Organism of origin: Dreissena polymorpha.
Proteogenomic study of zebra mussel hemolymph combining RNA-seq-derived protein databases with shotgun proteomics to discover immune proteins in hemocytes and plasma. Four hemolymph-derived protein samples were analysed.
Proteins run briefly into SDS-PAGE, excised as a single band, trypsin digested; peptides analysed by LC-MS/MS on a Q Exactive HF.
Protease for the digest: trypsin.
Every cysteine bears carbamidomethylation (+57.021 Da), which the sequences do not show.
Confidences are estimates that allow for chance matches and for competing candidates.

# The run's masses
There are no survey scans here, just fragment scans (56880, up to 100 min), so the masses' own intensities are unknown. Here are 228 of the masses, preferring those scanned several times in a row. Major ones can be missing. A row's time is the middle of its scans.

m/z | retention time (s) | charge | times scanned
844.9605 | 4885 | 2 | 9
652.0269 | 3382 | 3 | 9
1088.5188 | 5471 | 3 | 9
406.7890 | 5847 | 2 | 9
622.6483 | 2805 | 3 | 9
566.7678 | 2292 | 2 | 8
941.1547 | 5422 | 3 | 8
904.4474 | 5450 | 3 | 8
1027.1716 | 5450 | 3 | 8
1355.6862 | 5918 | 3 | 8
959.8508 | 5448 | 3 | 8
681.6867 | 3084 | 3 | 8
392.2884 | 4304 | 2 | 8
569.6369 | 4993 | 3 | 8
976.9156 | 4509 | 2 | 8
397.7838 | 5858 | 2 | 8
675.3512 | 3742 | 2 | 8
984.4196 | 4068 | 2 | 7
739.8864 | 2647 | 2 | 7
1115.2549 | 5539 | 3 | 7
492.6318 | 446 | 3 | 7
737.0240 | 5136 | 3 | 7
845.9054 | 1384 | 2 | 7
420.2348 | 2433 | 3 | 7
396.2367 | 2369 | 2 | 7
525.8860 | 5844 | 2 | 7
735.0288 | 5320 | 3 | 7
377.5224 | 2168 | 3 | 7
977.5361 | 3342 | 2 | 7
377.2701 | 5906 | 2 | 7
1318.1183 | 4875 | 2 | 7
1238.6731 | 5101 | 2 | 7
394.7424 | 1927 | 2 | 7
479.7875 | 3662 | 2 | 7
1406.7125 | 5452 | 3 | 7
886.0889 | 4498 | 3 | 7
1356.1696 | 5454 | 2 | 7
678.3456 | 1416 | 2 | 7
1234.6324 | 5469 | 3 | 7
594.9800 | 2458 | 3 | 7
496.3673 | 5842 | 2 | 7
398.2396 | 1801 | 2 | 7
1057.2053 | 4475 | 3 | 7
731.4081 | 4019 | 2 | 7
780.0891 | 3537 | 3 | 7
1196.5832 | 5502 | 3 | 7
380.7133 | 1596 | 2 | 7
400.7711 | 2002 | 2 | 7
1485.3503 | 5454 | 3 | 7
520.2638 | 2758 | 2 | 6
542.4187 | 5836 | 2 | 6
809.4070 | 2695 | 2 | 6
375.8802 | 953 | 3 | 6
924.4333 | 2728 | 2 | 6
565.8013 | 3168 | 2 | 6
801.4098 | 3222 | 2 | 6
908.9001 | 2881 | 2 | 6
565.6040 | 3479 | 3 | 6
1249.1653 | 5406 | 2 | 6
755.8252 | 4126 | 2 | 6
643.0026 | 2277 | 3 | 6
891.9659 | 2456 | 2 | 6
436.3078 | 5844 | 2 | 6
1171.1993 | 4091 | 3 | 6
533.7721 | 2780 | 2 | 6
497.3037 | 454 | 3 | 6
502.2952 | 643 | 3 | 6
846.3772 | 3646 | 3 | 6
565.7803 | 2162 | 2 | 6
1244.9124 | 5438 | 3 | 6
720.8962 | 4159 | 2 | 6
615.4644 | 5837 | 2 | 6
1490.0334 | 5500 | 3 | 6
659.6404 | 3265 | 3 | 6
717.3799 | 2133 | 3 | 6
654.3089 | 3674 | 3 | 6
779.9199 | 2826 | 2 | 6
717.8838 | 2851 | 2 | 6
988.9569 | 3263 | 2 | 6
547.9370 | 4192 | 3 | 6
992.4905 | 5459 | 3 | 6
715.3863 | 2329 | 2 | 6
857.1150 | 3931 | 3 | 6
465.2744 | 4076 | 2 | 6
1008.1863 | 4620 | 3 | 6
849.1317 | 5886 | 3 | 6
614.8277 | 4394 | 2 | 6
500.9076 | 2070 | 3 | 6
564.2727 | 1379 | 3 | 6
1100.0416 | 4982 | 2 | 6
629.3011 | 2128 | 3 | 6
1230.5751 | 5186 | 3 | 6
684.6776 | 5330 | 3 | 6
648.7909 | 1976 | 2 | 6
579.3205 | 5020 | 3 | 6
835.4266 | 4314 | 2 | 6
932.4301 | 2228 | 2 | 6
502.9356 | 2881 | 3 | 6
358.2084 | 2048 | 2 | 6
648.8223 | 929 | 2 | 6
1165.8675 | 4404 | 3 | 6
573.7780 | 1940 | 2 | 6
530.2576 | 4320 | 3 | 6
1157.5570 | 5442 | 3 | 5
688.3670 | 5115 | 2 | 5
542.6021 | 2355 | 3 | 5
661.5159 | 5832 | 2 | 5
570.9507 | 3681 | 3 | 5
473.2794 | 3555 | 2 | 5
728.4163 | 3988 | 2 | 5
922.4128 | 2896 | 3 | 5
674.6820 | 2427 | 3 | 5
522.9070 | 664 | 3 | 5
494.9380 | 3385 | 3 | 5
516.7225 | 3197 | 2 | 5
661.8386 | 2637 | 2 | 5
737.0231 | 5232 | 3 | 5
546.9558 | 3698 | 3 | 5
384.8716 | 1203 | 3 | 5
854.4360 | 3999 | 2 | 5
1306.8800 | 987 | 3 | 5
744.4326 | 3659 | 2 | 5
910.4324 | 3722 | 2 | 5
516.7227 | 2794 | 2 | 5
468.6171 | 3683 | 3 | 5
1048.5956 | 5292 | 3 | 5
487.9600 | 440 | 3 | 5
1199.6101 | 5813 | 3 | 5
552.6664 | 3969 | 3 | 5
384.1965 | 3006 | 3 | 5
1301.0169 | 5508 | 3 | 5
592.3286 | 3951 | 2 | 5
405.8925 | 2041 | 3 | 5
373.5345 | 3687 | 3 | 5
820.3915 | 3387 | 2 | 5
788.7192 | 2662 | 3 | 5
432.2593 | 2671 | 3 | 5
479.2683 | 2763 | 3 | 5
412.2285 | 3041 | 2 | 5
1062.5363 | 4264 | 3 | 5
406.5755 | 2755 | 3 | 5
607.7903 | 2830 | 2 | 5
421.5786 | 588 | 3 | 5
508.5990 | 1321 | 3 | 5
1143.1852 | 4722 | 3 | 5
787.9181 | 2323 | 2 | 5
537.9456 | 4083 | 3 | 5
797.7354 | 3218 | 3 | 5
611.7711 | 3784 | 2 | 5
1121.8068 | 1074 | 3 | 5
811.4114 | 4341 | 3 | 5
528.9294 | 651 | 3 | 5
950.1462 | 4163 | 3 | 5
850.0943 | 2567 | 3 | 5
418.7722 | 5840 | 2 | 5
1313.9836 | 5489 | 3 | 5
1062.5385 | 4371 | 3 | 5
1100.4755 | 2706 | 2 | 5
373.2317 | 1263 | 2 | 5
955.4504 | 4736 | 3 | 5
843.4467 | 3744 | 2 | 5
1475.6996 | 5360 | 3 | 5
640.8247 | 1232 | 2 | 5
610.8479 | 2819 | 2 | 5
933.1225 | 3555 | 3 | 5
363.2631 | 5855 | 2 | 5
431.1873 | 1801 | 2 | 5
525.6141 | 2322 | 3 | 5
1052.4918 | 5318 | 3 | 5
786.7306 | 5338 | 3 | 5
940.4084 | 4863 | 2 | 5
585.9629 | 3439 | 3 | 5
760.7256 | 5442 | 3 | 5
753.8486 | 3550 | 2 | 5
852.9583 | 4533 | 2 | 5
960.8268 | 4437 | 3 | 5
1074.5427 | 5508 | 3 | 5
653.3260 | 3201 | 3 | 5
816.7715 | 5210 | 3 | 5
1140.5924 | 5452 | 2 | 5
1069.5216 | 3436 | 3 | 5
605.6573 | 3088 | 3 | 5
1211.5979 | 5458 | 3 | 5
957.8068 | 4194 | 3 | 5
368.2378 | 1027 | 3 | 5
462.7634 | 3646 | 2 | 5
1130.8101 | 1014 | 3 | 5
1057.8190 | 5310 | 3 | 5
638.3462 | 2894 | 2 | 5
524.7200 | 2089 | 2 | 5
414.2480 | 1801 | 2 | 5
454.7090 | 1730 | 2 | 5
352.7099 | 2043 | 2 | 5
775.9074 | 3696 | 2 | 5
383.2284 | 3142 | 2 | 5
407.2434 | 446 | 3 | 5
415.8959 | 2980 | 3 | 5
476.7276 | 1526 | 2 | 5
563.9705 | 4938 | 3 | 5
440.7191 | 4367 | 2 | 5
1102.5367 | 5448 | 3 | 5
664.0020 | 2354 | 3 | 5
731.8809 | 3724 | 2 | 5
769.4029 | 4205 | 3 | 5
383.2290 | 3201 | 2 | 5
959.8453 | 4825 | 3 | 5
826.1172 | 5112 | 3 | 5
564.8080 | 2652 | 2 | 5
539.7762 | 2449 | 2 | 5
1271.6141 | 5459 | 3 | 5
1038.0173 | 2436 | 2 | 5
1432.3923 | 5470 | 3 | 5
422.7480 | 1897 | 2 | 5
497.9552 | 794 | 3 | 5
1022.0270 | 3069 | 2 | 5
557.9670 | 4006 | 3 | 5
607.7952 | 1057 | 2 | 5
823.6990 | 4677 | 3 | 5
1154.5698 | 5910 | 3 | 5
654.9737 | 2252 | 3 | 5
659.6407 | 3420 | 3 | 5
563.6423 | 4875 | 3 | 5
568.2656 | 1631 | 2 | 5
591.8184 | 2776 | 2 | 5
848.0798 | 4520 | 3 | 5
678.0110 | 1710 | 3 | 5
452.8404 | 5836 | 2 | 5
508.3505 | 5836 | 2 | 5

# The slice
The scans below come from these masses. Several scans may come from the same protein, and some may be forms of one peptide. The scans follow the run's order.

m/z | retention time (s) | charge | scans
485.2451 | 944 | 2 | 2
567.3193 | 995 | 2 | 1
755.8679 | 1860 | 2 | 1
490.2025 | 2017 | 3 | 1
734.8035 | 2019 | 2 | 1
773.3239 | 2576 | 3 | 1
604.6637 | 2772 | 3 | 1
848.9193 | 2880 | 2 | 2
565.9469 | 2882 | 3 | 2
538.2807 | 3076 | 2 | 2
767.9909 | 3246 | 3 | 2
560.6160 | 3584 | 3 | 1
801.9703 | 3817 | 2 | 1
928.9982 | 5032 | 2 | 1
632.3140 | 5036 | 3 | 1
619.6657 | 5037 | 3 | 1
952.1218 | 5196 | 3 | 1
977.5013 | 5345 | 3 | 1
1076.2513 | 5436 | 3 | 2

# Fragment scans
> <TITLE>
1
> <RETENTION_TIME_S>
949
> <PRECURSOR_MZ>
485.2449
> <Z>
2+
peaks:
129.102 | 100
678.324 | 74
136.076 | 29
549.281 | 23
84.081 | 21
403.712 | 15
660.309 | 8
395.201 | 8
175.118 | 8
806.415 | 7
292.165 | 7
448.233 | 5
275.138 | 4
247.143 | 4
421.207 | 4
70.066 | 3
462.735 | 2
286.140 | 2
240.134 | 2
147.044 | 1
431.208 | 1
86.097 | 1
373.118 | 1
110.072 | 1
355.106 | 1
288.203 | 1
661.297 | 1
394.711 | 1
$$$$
Identified fragments:
678.324,y5
136.076,Y immonium
549.281,y4
84.081,K-NH3 immonium
403.712,y6²⁺
660.309,y5-H2O
395.201,y6-NH3²⁺
175.118,y1
806.415,y6
292.165,b2
448.233,y3
275.138,b2-NH3
421.207,b3
431.208,y3-NH3
86.097,L/I immonium
288.203,y2
661.297,y5-NH3
394.711,y6-H2O²⁺
Proposed sequence: YKETCLR [secure]

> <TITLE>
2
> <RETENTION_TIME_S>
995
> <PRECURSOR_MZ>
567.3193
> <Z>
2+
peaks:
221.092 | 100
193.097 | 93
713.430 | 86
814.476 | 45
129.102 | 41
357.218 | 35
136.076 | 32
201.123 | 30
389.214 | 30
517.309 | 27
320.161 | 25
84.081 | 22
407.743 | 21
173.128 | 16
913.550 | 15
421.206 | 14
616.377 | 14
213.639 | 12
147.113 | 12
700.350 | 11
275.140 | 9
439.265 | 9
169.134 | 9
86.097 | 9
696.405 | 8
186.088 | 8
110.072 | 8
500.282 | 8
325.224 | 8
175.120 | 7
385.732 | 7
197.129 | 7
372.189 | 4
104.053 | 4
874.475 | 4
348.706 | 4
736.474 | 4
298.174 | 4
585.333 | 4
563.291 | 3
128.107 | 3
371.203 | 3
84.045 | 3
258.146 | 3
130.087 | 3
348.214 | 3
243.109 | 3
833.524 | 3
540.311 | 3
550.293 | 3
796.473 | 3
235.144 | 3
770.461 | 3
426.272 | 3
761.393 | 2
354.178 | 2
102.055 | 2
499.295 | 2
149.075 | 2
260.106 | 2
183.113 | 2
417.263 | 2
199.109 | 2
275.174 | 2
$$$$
Identified fragments:
221.092,b2
193.097,a2
713.430,y6
814.476,y7
129.102,y1-H2O
357.218,y6²⁺
136.076,Y immonium
201.123,int VT
389.214,y3
517.309,y4
320.161,b3
84.081,K-NH3 immonium
407.743,y7²⁺
173.128,int VT-CO
913.550,y8
421.206,b4
616.377,y5
147.113,y1
439.265,int PVKN
169.134,int PV-CO
696.405,y6-NH3
500.282,y4-NH3
325.224,int PVK
197.129,int PV
372.189,y3-NH3
348.706,y6-NH3²⁺
298.174,int VTP
371.203,y3-H2O
84.045,Q-NH3 immonium
258.146,y2-NH3
130.087,y1-NH3
243.109,int NQ
796.473,y7-H2O
426.272,int TPVK
499.295,y4-H2O
183.113,int VT-H2O
199.109,int TP
275.174,y2
Proposed sequence: GYVTPVKNQK [secure]

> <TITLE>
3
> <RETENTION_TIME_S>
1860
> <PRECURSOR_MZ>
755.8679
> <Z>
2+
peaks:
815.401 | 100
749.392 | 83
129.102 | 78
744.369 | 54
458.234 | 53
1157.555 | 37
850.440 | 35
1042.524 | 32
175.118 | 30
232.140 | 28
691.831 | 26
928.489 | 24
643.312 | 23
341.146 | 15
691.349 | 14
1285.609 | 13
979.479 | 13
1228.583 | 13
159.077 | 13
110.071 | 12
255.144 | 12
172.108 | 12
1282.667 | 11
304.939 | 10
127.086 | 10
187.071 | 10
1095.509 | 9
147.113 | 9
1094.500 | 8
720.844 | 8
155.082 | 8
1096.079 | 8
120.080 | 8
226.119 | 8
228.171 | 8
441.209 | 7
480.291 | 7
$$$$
Identified fragments:
815.401,y8
744.369,y7
458.234,y4
1157.555,y11
1042.524,y10
175.118,y1
232.140,y2
691.831,y14²⁺
928.489,y9
643.312,y6
341.146,int PGAD
1285.609,y13
1228.583,y12
159.077,int TG
127.086,int GP-CO
187.071,int AD
155.082,int GP
226.119,b3
441.209,y4-NH3
Proposed sequence: AGPGADNLATGQPEGR [secure]

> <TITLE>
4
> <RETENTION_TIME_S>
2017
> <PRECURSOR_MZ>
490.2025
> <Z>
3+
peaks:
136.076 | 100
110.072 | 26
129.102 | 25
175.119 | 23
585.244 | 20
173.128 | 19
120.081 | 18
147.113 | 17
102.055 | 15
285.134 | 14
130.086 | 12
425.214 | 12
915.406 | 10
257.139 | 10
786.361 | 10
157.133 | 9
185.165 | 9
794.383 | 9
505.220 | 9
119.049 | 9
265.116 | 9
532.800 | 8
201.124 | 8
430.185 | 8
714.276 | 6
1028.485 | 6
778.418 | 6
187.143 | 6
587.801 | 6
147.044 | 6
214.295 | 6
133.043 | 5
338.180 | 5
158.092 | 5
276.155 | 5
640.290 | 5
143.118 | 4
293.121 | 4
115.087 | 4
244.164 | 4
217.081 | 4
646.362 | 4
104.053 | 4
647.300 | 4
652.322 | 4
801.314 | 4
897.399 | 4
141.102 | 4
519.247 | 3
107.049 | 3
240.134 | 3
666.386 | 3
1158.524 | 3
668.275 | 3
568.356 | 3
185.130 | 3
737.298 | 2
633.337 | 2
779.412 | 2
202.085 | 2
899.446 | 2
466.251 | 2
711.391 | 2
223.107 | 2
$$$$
Identified fragments:
136.076,Y immonium
110.072,H immonium
175.119,y1
585.244,y4
120.081,F immonium
102.055,E immonium
285.134,b2
425.214,y3
257.139,a2
505.220,b4
430.185,b3-H2O
714.276,y5
133.043,C(cam) immonium
338.180,y2
158.092,y1-NH3
640.290,a5
293.121,y4²⁺
217.081,int SE
801.314,y6
668.275,b5
737.298,b6-H2O
Proposed sequence: HFYGYSECSYR [secure]

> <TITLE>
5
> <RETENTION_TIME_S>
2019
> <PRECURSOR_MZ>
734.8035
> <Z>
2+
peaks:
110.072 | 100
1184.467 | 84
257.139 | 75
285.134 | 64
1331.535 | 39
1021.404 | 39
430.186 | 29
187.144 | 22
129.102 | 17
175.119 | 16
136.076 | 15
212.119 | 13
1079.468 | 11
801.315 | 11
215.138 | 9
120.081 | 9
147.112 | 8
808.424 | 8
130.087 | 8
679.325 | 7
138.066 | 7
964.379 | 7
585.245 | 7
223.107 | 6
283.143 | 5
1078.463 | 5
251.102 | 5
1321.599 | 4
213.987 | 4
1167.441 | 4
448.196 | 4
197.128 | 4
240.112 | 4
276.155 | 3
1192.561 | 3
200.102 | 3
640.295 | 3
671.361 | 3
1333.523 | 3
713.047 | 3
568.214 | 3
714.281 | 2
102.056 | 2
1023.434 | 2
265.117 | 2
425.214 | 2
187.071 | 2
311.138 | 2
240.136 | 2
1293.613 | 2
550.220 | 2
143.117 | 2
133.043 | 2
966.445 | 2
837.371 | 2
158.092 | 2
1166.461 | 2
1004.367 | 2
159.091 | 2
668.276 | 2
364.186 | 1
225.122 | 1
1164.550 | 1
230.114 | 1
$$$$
Same neutral mass as scan 4, in a different charge state and at about the same time. Shared peaks include scan 4's b2, b5, y1, y3, y4, y5 and y6.
Identified fragments:
110.072,H immonium
1184.467,y9
257.139,a2
285.134,b2
1331.535,y10
1021.404,y8
430.186,b3-H2O
175.119,y1
136.076,Y immonium
801.315,y6
120.081,F immonium
964.379,y7
585.245,y4
223.107,int YS-CO
283.143,int FY-CO
251.102,int YS
1167.441,y9-NH3
448.196,b3
568.214,y4-NH3
714.281,y5
102.056,E immonium
425.214,y3
311.138,int FY
133.043,C(cam) immonium
158.092,y1-NH3
1166.461,y9-H2O
1004.367,y8-NH3
668.276,b5
Proposed sequence: HFYGYSECSYR [secure]

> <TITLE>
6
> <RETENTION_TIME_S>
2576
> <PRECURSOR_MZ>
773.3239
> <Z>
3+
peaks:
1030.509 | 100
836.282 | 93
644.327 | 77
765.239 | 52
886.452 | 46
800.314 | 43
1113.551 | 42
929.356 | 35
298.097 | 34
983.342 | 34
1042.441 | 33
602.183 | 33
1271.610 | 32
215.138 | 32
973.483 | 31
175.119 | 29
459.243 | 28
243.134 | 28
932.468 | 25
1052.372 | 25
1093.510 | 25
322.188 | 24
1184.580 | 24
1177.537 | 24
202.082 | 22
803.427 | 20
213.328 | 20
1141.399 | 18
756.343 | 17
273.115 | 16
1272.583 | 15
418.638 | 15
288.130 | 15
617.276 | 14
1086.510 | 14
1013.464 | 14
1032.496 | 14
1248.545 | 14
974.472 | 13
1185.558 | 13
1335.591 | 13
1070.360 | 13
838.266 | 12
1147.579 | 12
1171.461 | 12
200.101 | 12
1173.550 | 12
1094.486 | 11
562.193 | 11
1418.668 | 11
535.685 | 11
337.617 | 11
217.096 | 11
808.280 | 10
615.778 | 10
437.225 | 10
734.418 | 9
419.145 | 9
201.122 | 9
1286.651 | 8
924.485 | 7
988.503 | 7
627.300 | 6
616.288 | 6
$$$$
Identified fragments:
1030.509,y9
836.282,b7
644.327,y5
765.239,b6
886.452,y7
298.097,b2
983.342,b8
602.183,b5
1271.610,y12-CH4SO
215.138,int LE-CO
973.483,y8
175.119,y1
459.243,y3
243.134,int LE
1052.372,b9-H2O
322.188,y2
1184.580,y11-CH4SO
1177.537,y10
1141.399,b10
756.343,y6-NH3
418.638,b7²⁺
1013.464,y9-NH3
1335.591,y12
535.685,b9²⁺
808.280,a7
615.778,y11-H2O²⁺
201.122,int SL
627.300,y5-NH3
616.288,y11-NH3²⁺
Proposed sequence: HCGSCYAFSAM[Oxidation]GSLEGQHFR [secure]

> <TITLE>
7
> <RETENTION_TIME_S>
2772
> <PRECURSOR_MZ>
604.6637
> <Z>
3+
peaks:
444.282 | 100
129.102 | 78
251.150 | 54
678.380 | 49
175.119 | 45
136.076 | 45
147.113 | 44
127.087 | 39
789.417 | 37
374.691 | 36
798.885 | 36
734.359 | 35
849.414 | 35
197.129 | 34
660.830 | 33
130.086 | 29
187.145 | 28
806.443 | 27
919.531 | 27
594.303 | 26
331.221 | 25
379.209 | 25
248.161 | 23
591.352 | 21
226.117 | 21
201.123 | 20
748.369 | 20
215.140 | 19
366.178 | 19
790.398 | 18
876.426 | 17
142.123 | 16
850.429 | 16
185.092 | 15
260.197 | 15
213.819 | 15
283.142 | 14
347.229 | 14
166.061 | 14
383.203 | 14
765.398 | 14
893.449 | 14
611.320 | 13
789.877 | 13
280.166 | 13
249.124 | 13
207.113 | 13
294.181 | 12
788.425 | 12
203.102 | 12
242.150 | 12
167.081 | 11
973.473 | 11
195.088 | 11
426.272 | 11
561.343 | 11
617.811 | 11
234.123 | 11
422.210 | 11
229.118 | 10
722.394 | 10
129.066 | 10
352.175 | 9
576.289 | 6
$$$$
Identified fragments:
444.282,y4
129.102,y1-H2O
251.150,b2
678.380,y6
147.113,y1
789.417,y7-NH3
374.691,b6-NH3²⁺
130.086,y1-NH3
806.443,y7
919.531,y8
594.303,b5
379.209,b3
591.352,y5
201.123,int SL
748.369,b6-NH3
876.426,b7-NH3
185.092,int PS
260.197,y2
347.229,y3
383.203,b6²⁺
765.398,b6
893.449,b7
611.320,b10²⁺
788.425,y7-H2O
242.150,int QL
167.081,int PS-H2O
426.272,y4-H2O
576.289,b5-H2O
Proposed sequence: LHQTNK[Carbamyl]QLQSFPSLK [probable]

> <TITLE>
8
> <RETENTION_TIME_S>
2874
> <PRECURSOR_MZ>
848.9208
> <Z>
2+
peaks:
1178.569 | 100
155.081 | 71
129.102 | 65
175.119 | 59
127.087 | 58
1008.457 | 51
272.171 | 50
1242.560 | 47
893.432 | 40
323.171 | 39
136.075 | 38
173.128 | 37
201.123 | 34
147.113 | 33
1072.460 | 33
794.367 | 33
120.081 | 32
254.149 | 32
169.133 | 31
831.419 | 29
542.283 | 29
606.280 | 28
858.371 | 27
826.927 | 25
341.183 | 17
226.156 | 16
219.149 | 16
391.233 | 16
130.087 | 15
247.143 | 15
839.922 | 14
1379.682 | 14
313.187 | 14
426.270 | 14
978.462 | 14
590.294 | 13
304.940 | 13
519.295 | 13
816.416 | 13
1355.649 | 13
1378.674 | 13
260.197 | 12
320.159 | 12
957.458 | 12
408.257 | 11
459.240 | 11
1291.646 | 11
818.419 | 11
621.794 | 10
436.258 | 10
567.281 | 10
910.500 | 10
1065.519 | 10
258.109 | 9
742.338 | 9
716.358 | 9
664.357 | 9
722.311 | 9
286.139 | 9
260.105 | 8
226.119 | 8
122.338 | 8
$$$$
Identified fragments:
1178.569,y10-CH4SO
155.081,b2
175.119,y1
127.087,a2
1008.457,y8-CH4SO
1242.560,y10
893.432,y7-CH4SO
323.171,b4-H2O
1072.460,y8
794.367,y6-CH4SO
120.081,F immonium
254.149,b3
542.283,y4-CH4SO
606.280,y4
858.371,y6
341.183,b4
226.156,a3
313.187,a4
816.416,prec-CH4SO²⁺
1355.649,y11
459.240,y3
1291.646,y11-CH4SO
621.794,y10²⁺
436.258,b5-H2O
286.139,int GID
Proposed sequence: GPVSIGIDVHDM[Oxidation]HFR with an M+1 precursor [secure]

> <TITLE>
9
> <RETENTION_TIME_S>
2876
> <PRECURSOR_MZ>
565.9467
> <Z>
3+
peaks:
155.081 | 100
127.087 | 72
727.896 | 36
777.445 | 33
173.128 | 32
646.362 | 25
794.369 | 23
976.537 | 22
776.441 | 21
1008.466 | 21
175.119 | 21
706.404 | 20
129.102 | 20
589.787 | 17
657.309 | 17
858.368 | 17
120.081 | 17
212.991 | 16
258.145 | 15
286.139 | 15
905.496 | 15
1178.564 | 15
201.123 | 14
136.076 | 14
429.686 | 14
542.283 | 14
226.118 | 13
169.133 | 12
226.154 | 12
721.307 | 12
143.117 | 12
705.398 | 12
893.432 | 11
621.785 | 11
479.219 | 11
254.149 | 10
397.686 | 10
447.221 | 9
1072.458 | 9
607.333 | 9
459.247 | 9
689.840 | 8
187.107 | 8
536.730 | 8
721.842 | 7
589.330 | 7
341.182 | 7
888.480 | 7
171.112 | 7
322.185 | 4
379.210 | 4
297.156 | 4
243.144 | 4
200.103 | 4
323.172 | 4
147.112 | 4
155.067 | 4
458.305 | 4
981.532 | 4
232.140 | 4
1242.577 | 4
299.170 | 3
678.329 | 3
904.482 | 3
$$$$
Identified fragments:
155.081,b2
127.087,a2
794.369,y6-CH4SO
1008.466,y8-CH4SO
175.119,y1
589.787,y10-CH4SO²⁺
657.309,y5-CH4SO
858.368,y6
120.081,F immonium
258.145,int SIG
286.139,int GID
1178.564,y10-CH4SO
429.686,y6²⁺
542.283,y4-CH4SO
226.154,a3
721.307,y5
893.432,y7-CH4SO
621.785,y10²⁺
479.219,y7²⁺
254.149,b3
397.686,y6-CH4SO²⁺
447.221,y7-CH4SO²⁺
1072.458,y8
459.247,y3
689.840,y12-CH4SO²⁺
536.730,y8²⁺
721.842,y12²⁺
341.182,b4
322.185,y2
323.172,b4-H2O
1242.577,y10
678.329,y11²⁺
Proposed sequence: GPVSIGIDVHDM[Oxidation]HFR [secure]

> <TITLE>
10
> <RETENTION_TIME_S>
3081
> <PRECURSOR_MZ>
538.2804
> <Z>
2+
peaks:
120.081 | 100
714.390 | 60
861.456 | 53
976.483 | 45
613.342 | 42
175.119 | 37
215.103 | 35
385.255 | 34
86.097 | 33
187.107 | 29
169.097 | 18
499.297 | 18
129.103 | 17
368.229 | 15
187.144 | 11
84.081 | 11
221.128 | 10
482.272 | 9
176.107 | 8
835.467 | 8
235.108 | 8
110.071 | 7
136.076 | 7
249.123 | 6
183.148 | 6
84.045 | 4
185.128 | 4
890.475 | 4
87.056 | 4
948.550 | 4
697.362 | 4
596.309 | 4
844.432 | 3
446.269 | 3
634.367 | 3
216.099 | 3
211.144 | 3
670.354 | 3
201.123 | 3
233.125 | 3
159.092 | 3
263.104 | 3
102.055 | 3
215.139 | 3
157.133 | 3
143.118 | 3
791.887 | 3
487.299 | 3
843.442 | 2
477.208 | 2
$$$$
Identified fragments:
120.081,F immonium
714.390,y6
861.456,y7
976.483,y8
613.342,y5
175.119,y1
215.103,b2
385.255,y3
86.097,L/I immonium
187.107,a2
499.297,y4
368.229,y3-NH3
221.128,int FT-CO
482.272,y4-NH3
235.108,int DF-CO
249.123,int FT
183.148,int PL-CO
87.056,N immonium
697.362,y6-NH3
596.309,y5-NH3
844.432,y7-NH3
216.099,int TN
211.144,int PL
263.104,int DF
843.442,y7-H2O
477.208,int FTNN
Proposed sequence: VDFTNNPLR [secure]

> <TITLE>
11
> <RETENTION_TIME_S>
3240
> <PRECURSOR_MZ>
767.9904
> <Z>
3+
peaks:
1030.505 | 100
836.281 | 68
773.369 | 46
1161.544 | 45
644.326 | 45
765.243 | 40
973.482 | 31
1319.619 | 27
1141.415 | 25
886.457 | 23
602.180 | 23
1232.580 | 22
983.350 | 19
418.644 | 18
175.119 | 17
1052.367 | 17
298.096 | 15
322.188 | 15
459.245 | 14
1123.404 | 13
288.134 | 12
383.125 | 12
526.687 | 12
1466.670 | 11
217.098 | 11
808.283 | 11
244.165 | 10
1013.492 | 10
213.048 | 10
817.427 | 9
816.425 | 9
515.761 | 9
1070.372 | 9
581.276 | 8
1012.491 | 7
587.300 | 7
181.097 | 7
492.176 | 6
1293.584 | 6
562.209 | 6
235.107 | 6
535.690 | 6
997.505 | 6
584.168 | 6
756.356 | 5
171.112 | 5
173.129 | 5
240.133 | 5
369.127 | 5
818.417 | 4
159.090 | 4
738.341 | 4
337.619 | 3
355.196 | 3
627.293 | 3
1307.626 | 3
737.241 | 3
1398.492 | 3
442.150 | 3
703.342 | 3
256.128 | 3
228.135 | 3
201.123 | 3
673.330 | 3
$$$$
Compared with scan 6, the neutral mass is about 16.00 Da lighter. The peaks in common include that scan's b10, y1, y2, y3, y5, y7, y8 and y9. Shifted by that mass: scan 6's y10 to 1161.544, y12 to 1319.619.
Identified fragments:
1030.505,y9
836.281,b7
773.369,y6
1161.544,y10
644.326,y5
765.243,b6
973.482,y8
1319.619,y12
1141.415,b10
886.457,y7
602.180,b5
1232.580,y11
983.350,b8
418.644,b7²⁺
175.119,y1
1052.367,b9-H2O
298.096,b2
322.188,y2
459.245,y3
1123.404,b10-H2O
383.125,b6²⁺
526.687,b9-H2O²⁺
1466.670,y13
808.283,a7
515.761,y9²⁺
1070.372,b9
581.276,y10²⁺
1012.491,y9-H2O
587.300,y4
492.176,b8²⁺
562.209,b10-H2O²⁺
235.107,int YA
535.690,b9²⁺
584.168,b5-H2O
173.129,int SL-CO
627.293,y5-NH3
1398.492,b13-H2O
442.150,b4
201.123,int SL
Proposed sequence: HCGSCYAFSAMGSLEGQHFR [secure]

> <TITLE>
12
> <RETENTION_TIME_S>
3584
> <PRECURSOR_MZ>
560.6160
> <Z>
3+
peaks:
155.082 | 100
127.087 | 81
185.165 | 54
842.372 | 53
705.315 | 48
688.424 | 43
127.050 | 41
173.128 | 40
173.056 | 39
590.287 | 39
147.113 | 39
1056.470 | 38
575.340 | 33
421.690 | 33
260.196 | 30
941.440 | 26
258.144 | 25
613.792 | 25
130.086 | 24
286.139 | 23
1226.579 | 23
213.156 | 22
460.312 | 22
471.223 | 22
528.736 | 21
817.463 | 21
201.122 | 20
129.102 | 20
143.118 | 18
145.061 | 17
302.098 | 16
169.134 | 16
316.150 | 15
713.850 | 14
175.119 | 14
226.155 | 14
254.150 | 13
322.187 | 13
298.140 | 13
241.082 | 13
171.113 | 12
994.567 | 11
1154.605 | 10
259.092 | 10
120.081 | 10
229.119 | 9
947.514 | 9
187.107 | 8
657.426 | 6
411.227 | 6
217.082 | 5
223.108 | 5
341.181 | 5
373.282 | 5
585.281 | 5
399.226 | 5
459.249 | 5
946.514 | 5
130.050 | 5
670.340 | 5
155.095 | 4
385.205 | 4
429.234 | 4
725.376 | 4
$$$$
Relative to scan 9, the neutral mass is about 15.99 Da lighter. The peaks in common include scan 9's b2, b3, b4, y1, y2 and y3. Moved by the same mass, divided by the ion's charge: scan 9's y5 to 705.315, y6 to 842.372, y6²⁺ to 421.690, y7²⁺ to 471.223, y8 to 1056.470.
Identified fragments:
155.082,b2
127.087,a2
842.372,y6
705.315,y5
173.128,int SI-CO
590.287,y4
1056.470,y8
421.690,y6²⁺
941.440,y7
258.144,int SIG
613.792,y10²⁺
286.139,int GID
1226.579,y10
471.223,y7²⁺
528.736,y8²⁺
201.122,int SI
143.118,int IG-CO
713.850,y12²⁺
175.119,y1
226.155,a3
254.150,b3
322.187,y2
171.113,int IG
120.081,F immonium
229.119,int ID
187.107,int VS
341.181,b4
585.281,y9²⁺
399.226,int IGID
459.249,y3
Proposed sequence: GPVSIGIDVHDMHFR [secure]

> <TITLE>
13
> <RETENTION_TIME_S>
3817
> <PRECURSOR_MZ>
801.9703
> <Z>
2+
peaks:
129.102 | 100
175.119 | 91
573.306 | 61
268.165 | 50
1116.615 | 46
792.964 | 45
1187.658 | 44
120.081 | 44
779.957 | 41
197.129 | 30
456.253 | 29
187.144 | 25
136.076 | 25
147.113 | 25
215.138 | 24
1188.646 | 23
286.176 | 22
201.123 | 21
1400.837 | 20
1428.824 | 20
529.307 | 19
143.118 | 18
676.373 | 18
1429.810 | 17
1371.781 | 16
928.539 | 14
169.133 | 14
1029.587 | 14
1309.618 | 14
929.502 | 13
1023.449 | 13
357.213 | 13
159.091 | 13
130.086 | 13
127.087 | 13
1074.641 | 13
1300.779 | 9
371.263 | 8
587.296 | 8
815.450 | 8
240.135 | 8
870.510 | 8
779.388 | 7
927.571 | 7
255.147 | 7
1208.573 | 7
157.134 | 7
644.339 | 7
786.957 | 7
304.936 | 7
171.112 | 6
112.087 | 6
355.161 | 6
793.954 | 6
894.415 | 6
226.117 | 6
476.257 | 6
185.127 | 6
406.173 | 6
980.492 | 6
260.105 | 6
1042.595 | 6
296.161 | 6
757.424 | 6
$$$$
Identified fragments:
175.119,y1
268.165,b3-H2O
1116.615,y10-NH3
792.964,prec-H2O²⁺
1187.658,y11-NH3
120.081,F immonium
197.129,b2-H2O
187.144,a2
215.138,b2
286.176,b3
201.123,int SL
1428.824,b14
529.307,y5
676.373,y6
1371.781,y13-NH3
928.539,y8-NH3
1029.587,y9-NH3
357.213,int TAIA
1074.641,b10
815.450,y7-NH3
927.571,b9
157.134,int AI-CO
112.087,R-NH3 immonium
185.127,int AI
Proposed sequence: ITAIASTIRFPGSLR [probable]

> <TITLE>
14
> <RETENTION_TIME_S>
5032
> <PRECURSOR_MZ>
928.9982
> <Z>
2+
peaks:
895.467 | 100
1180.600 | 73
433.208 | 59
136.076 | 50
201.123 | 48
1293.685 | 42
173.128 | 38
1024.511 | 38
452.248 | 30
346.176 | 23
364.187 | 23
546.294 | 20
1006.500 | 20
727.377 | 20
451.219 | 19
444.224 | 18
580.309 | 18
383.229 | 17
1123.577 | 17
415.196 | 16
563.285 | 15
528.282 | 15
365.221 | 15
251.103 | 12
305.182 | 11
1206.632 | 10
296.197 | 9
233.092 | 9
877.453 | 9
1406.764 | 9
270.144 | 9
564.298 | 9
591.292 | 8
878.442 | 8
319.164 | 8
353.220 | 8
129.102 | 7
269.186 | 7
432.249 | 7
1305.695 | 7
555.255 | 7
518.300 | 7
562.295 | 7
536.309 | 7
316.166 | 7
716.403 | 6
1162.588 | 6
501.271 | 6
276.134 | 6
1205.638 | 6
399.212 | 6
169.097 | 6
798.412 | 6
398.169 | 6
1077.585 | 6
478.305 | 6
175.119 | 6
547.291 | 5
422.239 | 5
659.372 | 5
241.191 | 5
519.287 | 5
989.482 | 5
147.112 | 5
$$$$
Identified fragments:
895.467,y8
1180.600,y11
433.208,b4-H2O
136.076,Y immonium
201.123,b2
1293.685,y12
173.128,a2
1024.511,y9
452.248,y4
346.176,b3-H2O
364.187,b3
546.294,b5-H2O
1006.500,y9-H2O
727.377,y6
451.219,b4
444.224,int PAFQ
580.309,y5
1123.577,y10
563.285,y5-NH3
251.103,int YS
305.182,y3
233.092,int YS-H2O
877.453,y8-H2O
1406.764,y13
564.298,b5
591.292,int PAFQF
878.442,y8-NH3
129.102,y1-H2O
562.295,y10²⁺
536.309,a5
316.166,int PAF
716.403,b7-H2O
1162.588,y11-H2O
276.134,int FQ
169.097,int PA
798.412,y7
659.372,b6-H2O
147.112,y1
Proposed sequence: SLYSILGVEPAFQFGTK [secure]

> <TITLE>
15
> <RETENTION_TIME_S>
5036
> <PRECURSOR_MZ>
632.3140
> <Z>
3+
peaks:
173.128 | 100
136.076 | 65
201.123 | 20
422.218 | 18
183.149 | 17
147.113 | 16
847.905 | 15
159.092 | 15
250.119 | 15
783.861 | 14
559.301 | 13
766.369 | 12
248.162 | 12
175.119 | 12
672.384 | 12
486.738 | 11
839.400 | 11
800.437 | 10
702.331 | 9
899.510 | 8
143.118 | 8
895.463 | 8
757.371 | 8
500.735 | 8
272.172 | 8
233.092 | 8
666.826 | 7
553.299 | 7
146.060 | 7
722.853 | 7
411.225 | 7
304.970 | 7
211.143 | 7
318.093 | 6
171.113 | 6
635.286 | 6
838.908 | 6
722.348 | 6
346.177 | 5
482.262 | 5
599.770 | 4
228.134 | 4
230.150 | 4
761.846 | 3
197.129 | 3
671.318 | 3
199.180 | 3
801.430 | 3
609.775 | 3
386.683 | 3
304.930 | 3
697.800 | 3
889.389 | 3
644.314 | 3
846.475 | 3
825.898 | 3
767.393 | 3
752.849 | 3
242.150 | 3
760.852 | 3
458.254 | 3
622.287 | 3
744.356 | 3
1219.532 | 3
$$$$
Identified fragments:
173.128,a2
136.076,Y immonium
201.123,b2
147.113,y1
847.905,y15²⁺
766.369,y14²⁺
248.162,y2
839.400,y15-NH3²⁺
143.118,int LG-CO
895.463,y8
757.371,y14-H2O²⁺
722.853,y13²⁺
171.113,int LG
838.908,y15-H2O²⁺
346.177,b3-H2O
230.150,y2-H2O
609.775,y11²⁺
Proposed sequence: SLYSILGVEPAFQFGTK with a calcium ion in place of two protons (+37.947 Da); the site is not settled [uncertain]

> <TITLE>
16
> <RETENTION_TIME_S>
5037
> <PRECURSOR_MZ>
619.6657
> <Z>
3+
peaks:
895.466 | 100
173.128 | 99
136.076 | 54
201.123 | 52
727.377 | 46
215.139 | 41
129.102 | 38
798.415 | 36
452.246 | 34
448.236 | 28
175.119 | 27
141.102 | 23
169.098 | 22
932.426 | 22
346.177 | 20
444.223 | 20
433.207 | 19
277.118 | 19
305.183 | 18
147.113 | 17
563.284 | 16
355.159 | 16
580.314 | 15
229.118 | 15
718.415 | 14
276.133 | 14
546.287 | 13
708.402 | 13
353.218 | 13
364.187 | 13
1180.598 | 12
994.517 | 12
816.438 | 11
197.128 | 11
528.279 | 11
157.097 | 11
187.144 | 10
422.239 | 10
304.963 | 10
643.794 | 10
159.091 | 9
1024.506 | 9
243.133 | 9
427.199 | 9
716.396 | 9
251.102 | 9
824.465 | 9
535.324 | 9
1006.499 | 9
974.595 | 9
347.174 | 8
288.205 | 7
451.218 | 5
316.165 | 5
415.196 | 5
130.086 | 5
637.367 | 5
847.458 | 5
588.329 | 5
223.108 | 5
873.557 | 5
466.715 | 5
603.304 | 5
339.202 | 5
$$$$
The same neutral mass as scan 14, in a different charge state and at about the same time. The peaks in common include scan 14's y3, y4, y5, y6, y7, y8, y9 and y11.
Identified fragments:
895.466,y8
173.128,a2
136.076,Y immonium
201.123,b2
727.377,y6
129.102,y1-H2O
798.415,y7
452.246,y4
448.236,y8²⁺
141.102,int PA-CO
169.098,int PA
346.177,b3-H2O
444.223,int PAFQ
433.207,b4-H2O
305.183,y3
147.113,y1
563.284,y5-NH3
580.314,y5
229.118,int VE
276.133,int FQ
546.287,b5-H2O
364.187,b3
1180.598,y11
157.097,int GV
1024.506,y9
716.396,b7-H2O
251.102,int YS
1006.499,y9-H2O
347.174,int AFQ
451.218,b4
316.165,int PAF
130.086,y1-NH3
223.108,int YS-CO
Proposed sequence: SLYSILGVEPAFQFGTK [secure]

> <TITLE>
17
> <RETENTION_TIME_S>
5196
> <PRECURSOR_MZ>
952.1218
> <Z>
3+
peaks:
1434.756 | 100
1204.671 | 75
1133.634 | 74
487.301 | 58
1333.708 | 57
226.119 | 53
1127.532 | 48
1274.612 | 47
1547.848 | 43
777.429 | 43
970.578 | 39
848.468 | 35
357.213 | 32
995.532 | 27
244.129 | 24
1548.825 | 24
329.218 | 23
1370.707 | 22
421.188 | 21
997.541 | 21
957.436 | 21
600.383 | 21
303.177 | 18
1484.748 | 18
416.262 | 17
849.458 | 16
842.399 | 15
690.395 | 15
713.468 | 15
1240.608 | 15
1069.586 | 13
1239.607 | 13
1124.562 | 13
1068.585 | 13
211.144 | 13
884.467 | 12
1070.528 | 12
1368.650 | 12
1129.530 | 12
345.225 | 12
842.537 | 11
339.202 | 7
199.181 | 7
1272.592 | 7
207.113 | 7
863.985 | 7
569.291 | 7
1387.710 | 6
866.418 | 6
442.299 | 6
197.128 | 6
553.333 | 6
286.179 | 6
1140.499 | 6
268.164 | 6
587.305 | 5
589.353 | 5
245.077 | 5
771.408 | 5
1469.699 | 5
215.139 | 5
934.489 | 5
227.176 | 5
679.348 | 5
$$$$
Identified fragments:
777.429,y7
848.468,y8
995.532,y9
421.188,b3
690.395,y6
1240.608,y11 M+1
1239.607,y11
1368.650,y12
345.225,y3
1272.592,b11
207.113,a2
589.353,y5
1469.699,y13
Proposed sequence: SFWVAPNHFADLTEDEFASTMLGLR [secure]
Likely interfering peptide: IIFHPEFLASTNPLFGLDYEEFVR/3 at m/z 952.16, with b2 227.176, b7 884.467, y7 957.436, b9 1068.585, y9 1127.532, y10 1274.612, b12 1370.707, y12 1484.748

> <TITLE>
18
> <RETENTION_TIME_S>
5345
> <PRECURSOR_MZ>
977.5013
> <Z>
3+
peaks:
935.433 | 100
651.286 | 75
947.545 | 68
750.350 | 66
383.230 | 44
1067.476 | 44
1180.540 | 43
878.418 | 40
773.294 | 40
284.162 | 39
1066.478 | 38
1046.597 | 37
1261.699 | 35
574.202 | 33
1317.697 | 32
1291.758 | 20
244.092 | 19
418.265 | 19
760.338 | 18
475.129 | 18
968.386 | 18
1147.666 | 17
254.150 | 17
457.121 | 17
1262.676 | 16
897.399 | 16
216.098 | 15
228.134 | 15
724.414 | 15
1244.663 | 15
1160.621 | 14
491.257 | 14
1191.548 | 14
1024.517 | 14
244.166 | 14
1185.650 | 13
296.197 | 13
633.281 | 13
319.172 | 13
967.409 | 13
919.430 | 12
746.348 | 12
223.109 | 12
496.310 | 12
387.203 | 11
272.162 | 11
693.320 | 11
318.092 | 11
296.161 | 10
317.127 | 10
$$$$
Identified fragments:
947.545,y9
1046.597,y10
1261.699,y12
418.265,y4
1147.666,y11
254.150,b3-H2O
1244.663,y12-NH3
244.166,a3
746.348,b7
272.162,b3
Proposed sequence: SAICSQVFANLADQYNTVTTDVLTAVK with an M+1 precursor [probable]

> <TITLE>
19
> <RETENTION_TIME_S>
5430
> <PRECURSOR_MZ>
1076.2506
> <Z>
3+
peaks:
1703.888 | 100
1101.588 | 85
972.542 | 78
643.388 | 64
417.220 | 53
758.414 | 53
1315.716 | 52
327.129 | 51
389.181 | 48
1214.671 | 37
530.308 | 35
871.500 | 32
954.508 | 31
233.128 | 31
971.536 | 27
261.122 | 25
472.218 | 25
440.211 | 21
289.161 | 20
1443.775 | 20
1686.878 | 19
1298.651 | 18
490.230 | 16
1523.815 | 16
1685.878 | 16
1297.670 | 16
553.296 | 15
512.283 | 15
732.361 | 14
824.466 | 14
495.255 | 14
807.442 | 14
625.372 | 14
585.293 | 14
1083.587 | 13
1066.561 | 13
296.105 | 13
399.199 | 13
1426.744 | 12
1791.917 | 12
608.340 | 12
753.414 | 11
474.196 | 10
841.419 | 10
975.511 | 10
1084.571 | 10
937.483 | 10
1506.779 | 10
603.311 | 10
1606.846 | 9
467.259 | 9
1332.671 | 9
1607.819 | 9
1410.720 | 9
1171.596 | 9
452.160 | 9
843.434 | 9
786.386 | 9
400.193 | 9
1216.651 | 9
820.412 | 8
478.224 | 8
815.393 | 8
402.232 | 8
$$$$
Identified fragments:
1703.888,y14
1101.588,y9
972.542,y8
643.388,y5
417.220,y3
758.414,y6
1315.716,y11
327.129,int PND
389.181,int PYQ
1214.671,y10
530.308,y4
871.500,y7
954.508,b9-NH3
233.128,int PY-CO
971.536,b9
261.122,int PY
440.211,int PNDL
289.161,y2
1443.775,y12
1686.878,y14-NH3
490.230,int PYQT
1523.815,b14
1685.878,y14-H2O
1297.670,b12
553.296,int PNDLL
512.283,b5
824.466,b8
495.255,b5-NH3
807.442,b8-NH3
625.372,b6
1083.587,y9-H2O
399.199,b4
1426.744,y12-NH3
608.340,b6-NH3
753.414,b7
474.196,int FPND
1084.571,y9-NH3
1506.779,b14-NH3
603.311,int PYQTL
1606.846,y13
1410.720,b13
843.434,y14-H2O²⁺
400.193,y3-NH3
Proposed sequence: LGNNLIQAFPNDLLPYQTLETLDLIQNR [probable]

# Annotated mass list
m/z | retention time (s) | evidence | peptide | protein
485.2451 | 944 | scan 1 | YKETCLR | Uncharacterized protein (A0A9D4RQR9)
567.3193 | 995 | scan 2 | GYVTPVKNQK | Cathepsin L (A0A9D4RHW8)
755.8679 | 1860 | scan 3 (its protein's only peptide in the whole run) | AGPGADNLATGQPEGR | Conserved oligomeric Golgi complex subunit 2 (A0A9D4R0N9) (rests on one peptide)
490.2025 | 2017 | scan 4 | HFYGYSECSYR | Uncharacterized protein (A0A9D4RQR9)
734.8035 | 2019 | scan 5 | HFYGYSECSYR | Uncharacterized protein (A0A9D4RQR9)
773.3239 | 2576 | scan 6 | HCGSCYAFSAM[Oxidation]GSLEGQHFR | Cathepsin L (A0A9D4RHW8)
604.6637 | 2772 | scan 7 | LHQTNK[Carbamyl]QLQSFPSLK | Uncharacterized protein (A0A9D4RQR9)
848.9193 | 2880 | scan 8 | GPVSIGIDVHDM[Oxidation]HFR with an M+1 precursor | Cathepsin L (A0A9D4RHW8)
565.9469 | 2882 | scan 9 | GPVSIGIDVHDM[Oxidation]HFR | Cathepsin L (A0A9D4RHW8)
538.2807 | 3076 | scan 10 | VDFTNNPLR | Uncharacterized protein (A0A9D4RQR9)
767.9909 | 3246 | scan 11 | HCGSCYAFSAMGSLEGQHFR | Cathepsin L (A0A9D4RHW8)
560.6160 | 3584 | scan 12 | GPVSIGIDVHDMHFR | Cathepsin L (A0A9D4RHW8)
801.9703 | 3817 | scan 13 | ITAIASTIRFPGSLR | Uncharacterized protein (A0A9D4RQR9)
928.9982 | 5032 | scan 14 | SLYSILGVEPAFQFGTK | Uncharacterized protein (A0A9D4RQR9)
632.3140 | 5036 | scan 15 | SLYSILGVEPAFQFGTK with a calcium ion in place of two protons (+37.947 Da); the site is not settled (only a guess) | Uncharacterized protein (A0A9D4RQR9), if the peptide is right
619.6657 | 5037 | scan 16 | SLYSILGVEPAFQFGTK | Uncharacterized protein (A0A9D4RQR9)
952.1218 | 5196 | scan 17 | SFWVAPNHFADLTEDEFASTMLGLR | Cathepsin L (A0A9D4RHW8)
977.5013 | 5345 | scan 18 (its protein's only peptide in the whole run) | SAICSQVFANLADQYNTVTTDVLTAVK with an M+1 precursor | Conserved oligomeric Golgi complex subunit 2 (A0A9D4R0N9) (rests on one peptide)
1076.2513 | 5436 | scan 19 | LGNNLIQAFPNDLLPYQTLETLDLIQNR | Uncharacterized protein (A0A9D4RQR9)

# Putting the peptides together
- Scans 1, 4, 5, 7, 10, 13, 14, 16 and 19: 7 peptides of Uncharacterized protein (DPMN_001921, A0A9D4RQR9). These scans cover residues 22-32, 45-94, 118-132, 179-187 and 223-239 of its 309 residues. Scan 15 may belong here too.
- Scans 2, 6, 8, 9, 11, 12 and 17: 4 peptides of Cathepsin L (DPMN_031293, A0A9D4RHW8). These scans cover residues 95-119, 153-182 and 275-289 of its 361 residues.
- Scans 3 and 18: 2 peptides of Conserved oligomeric Golgi complex subunit 2 (DPMN_093199, A0A9D4R0N9). These scans cover residues 489-504 and 647-673 of its 752 residues.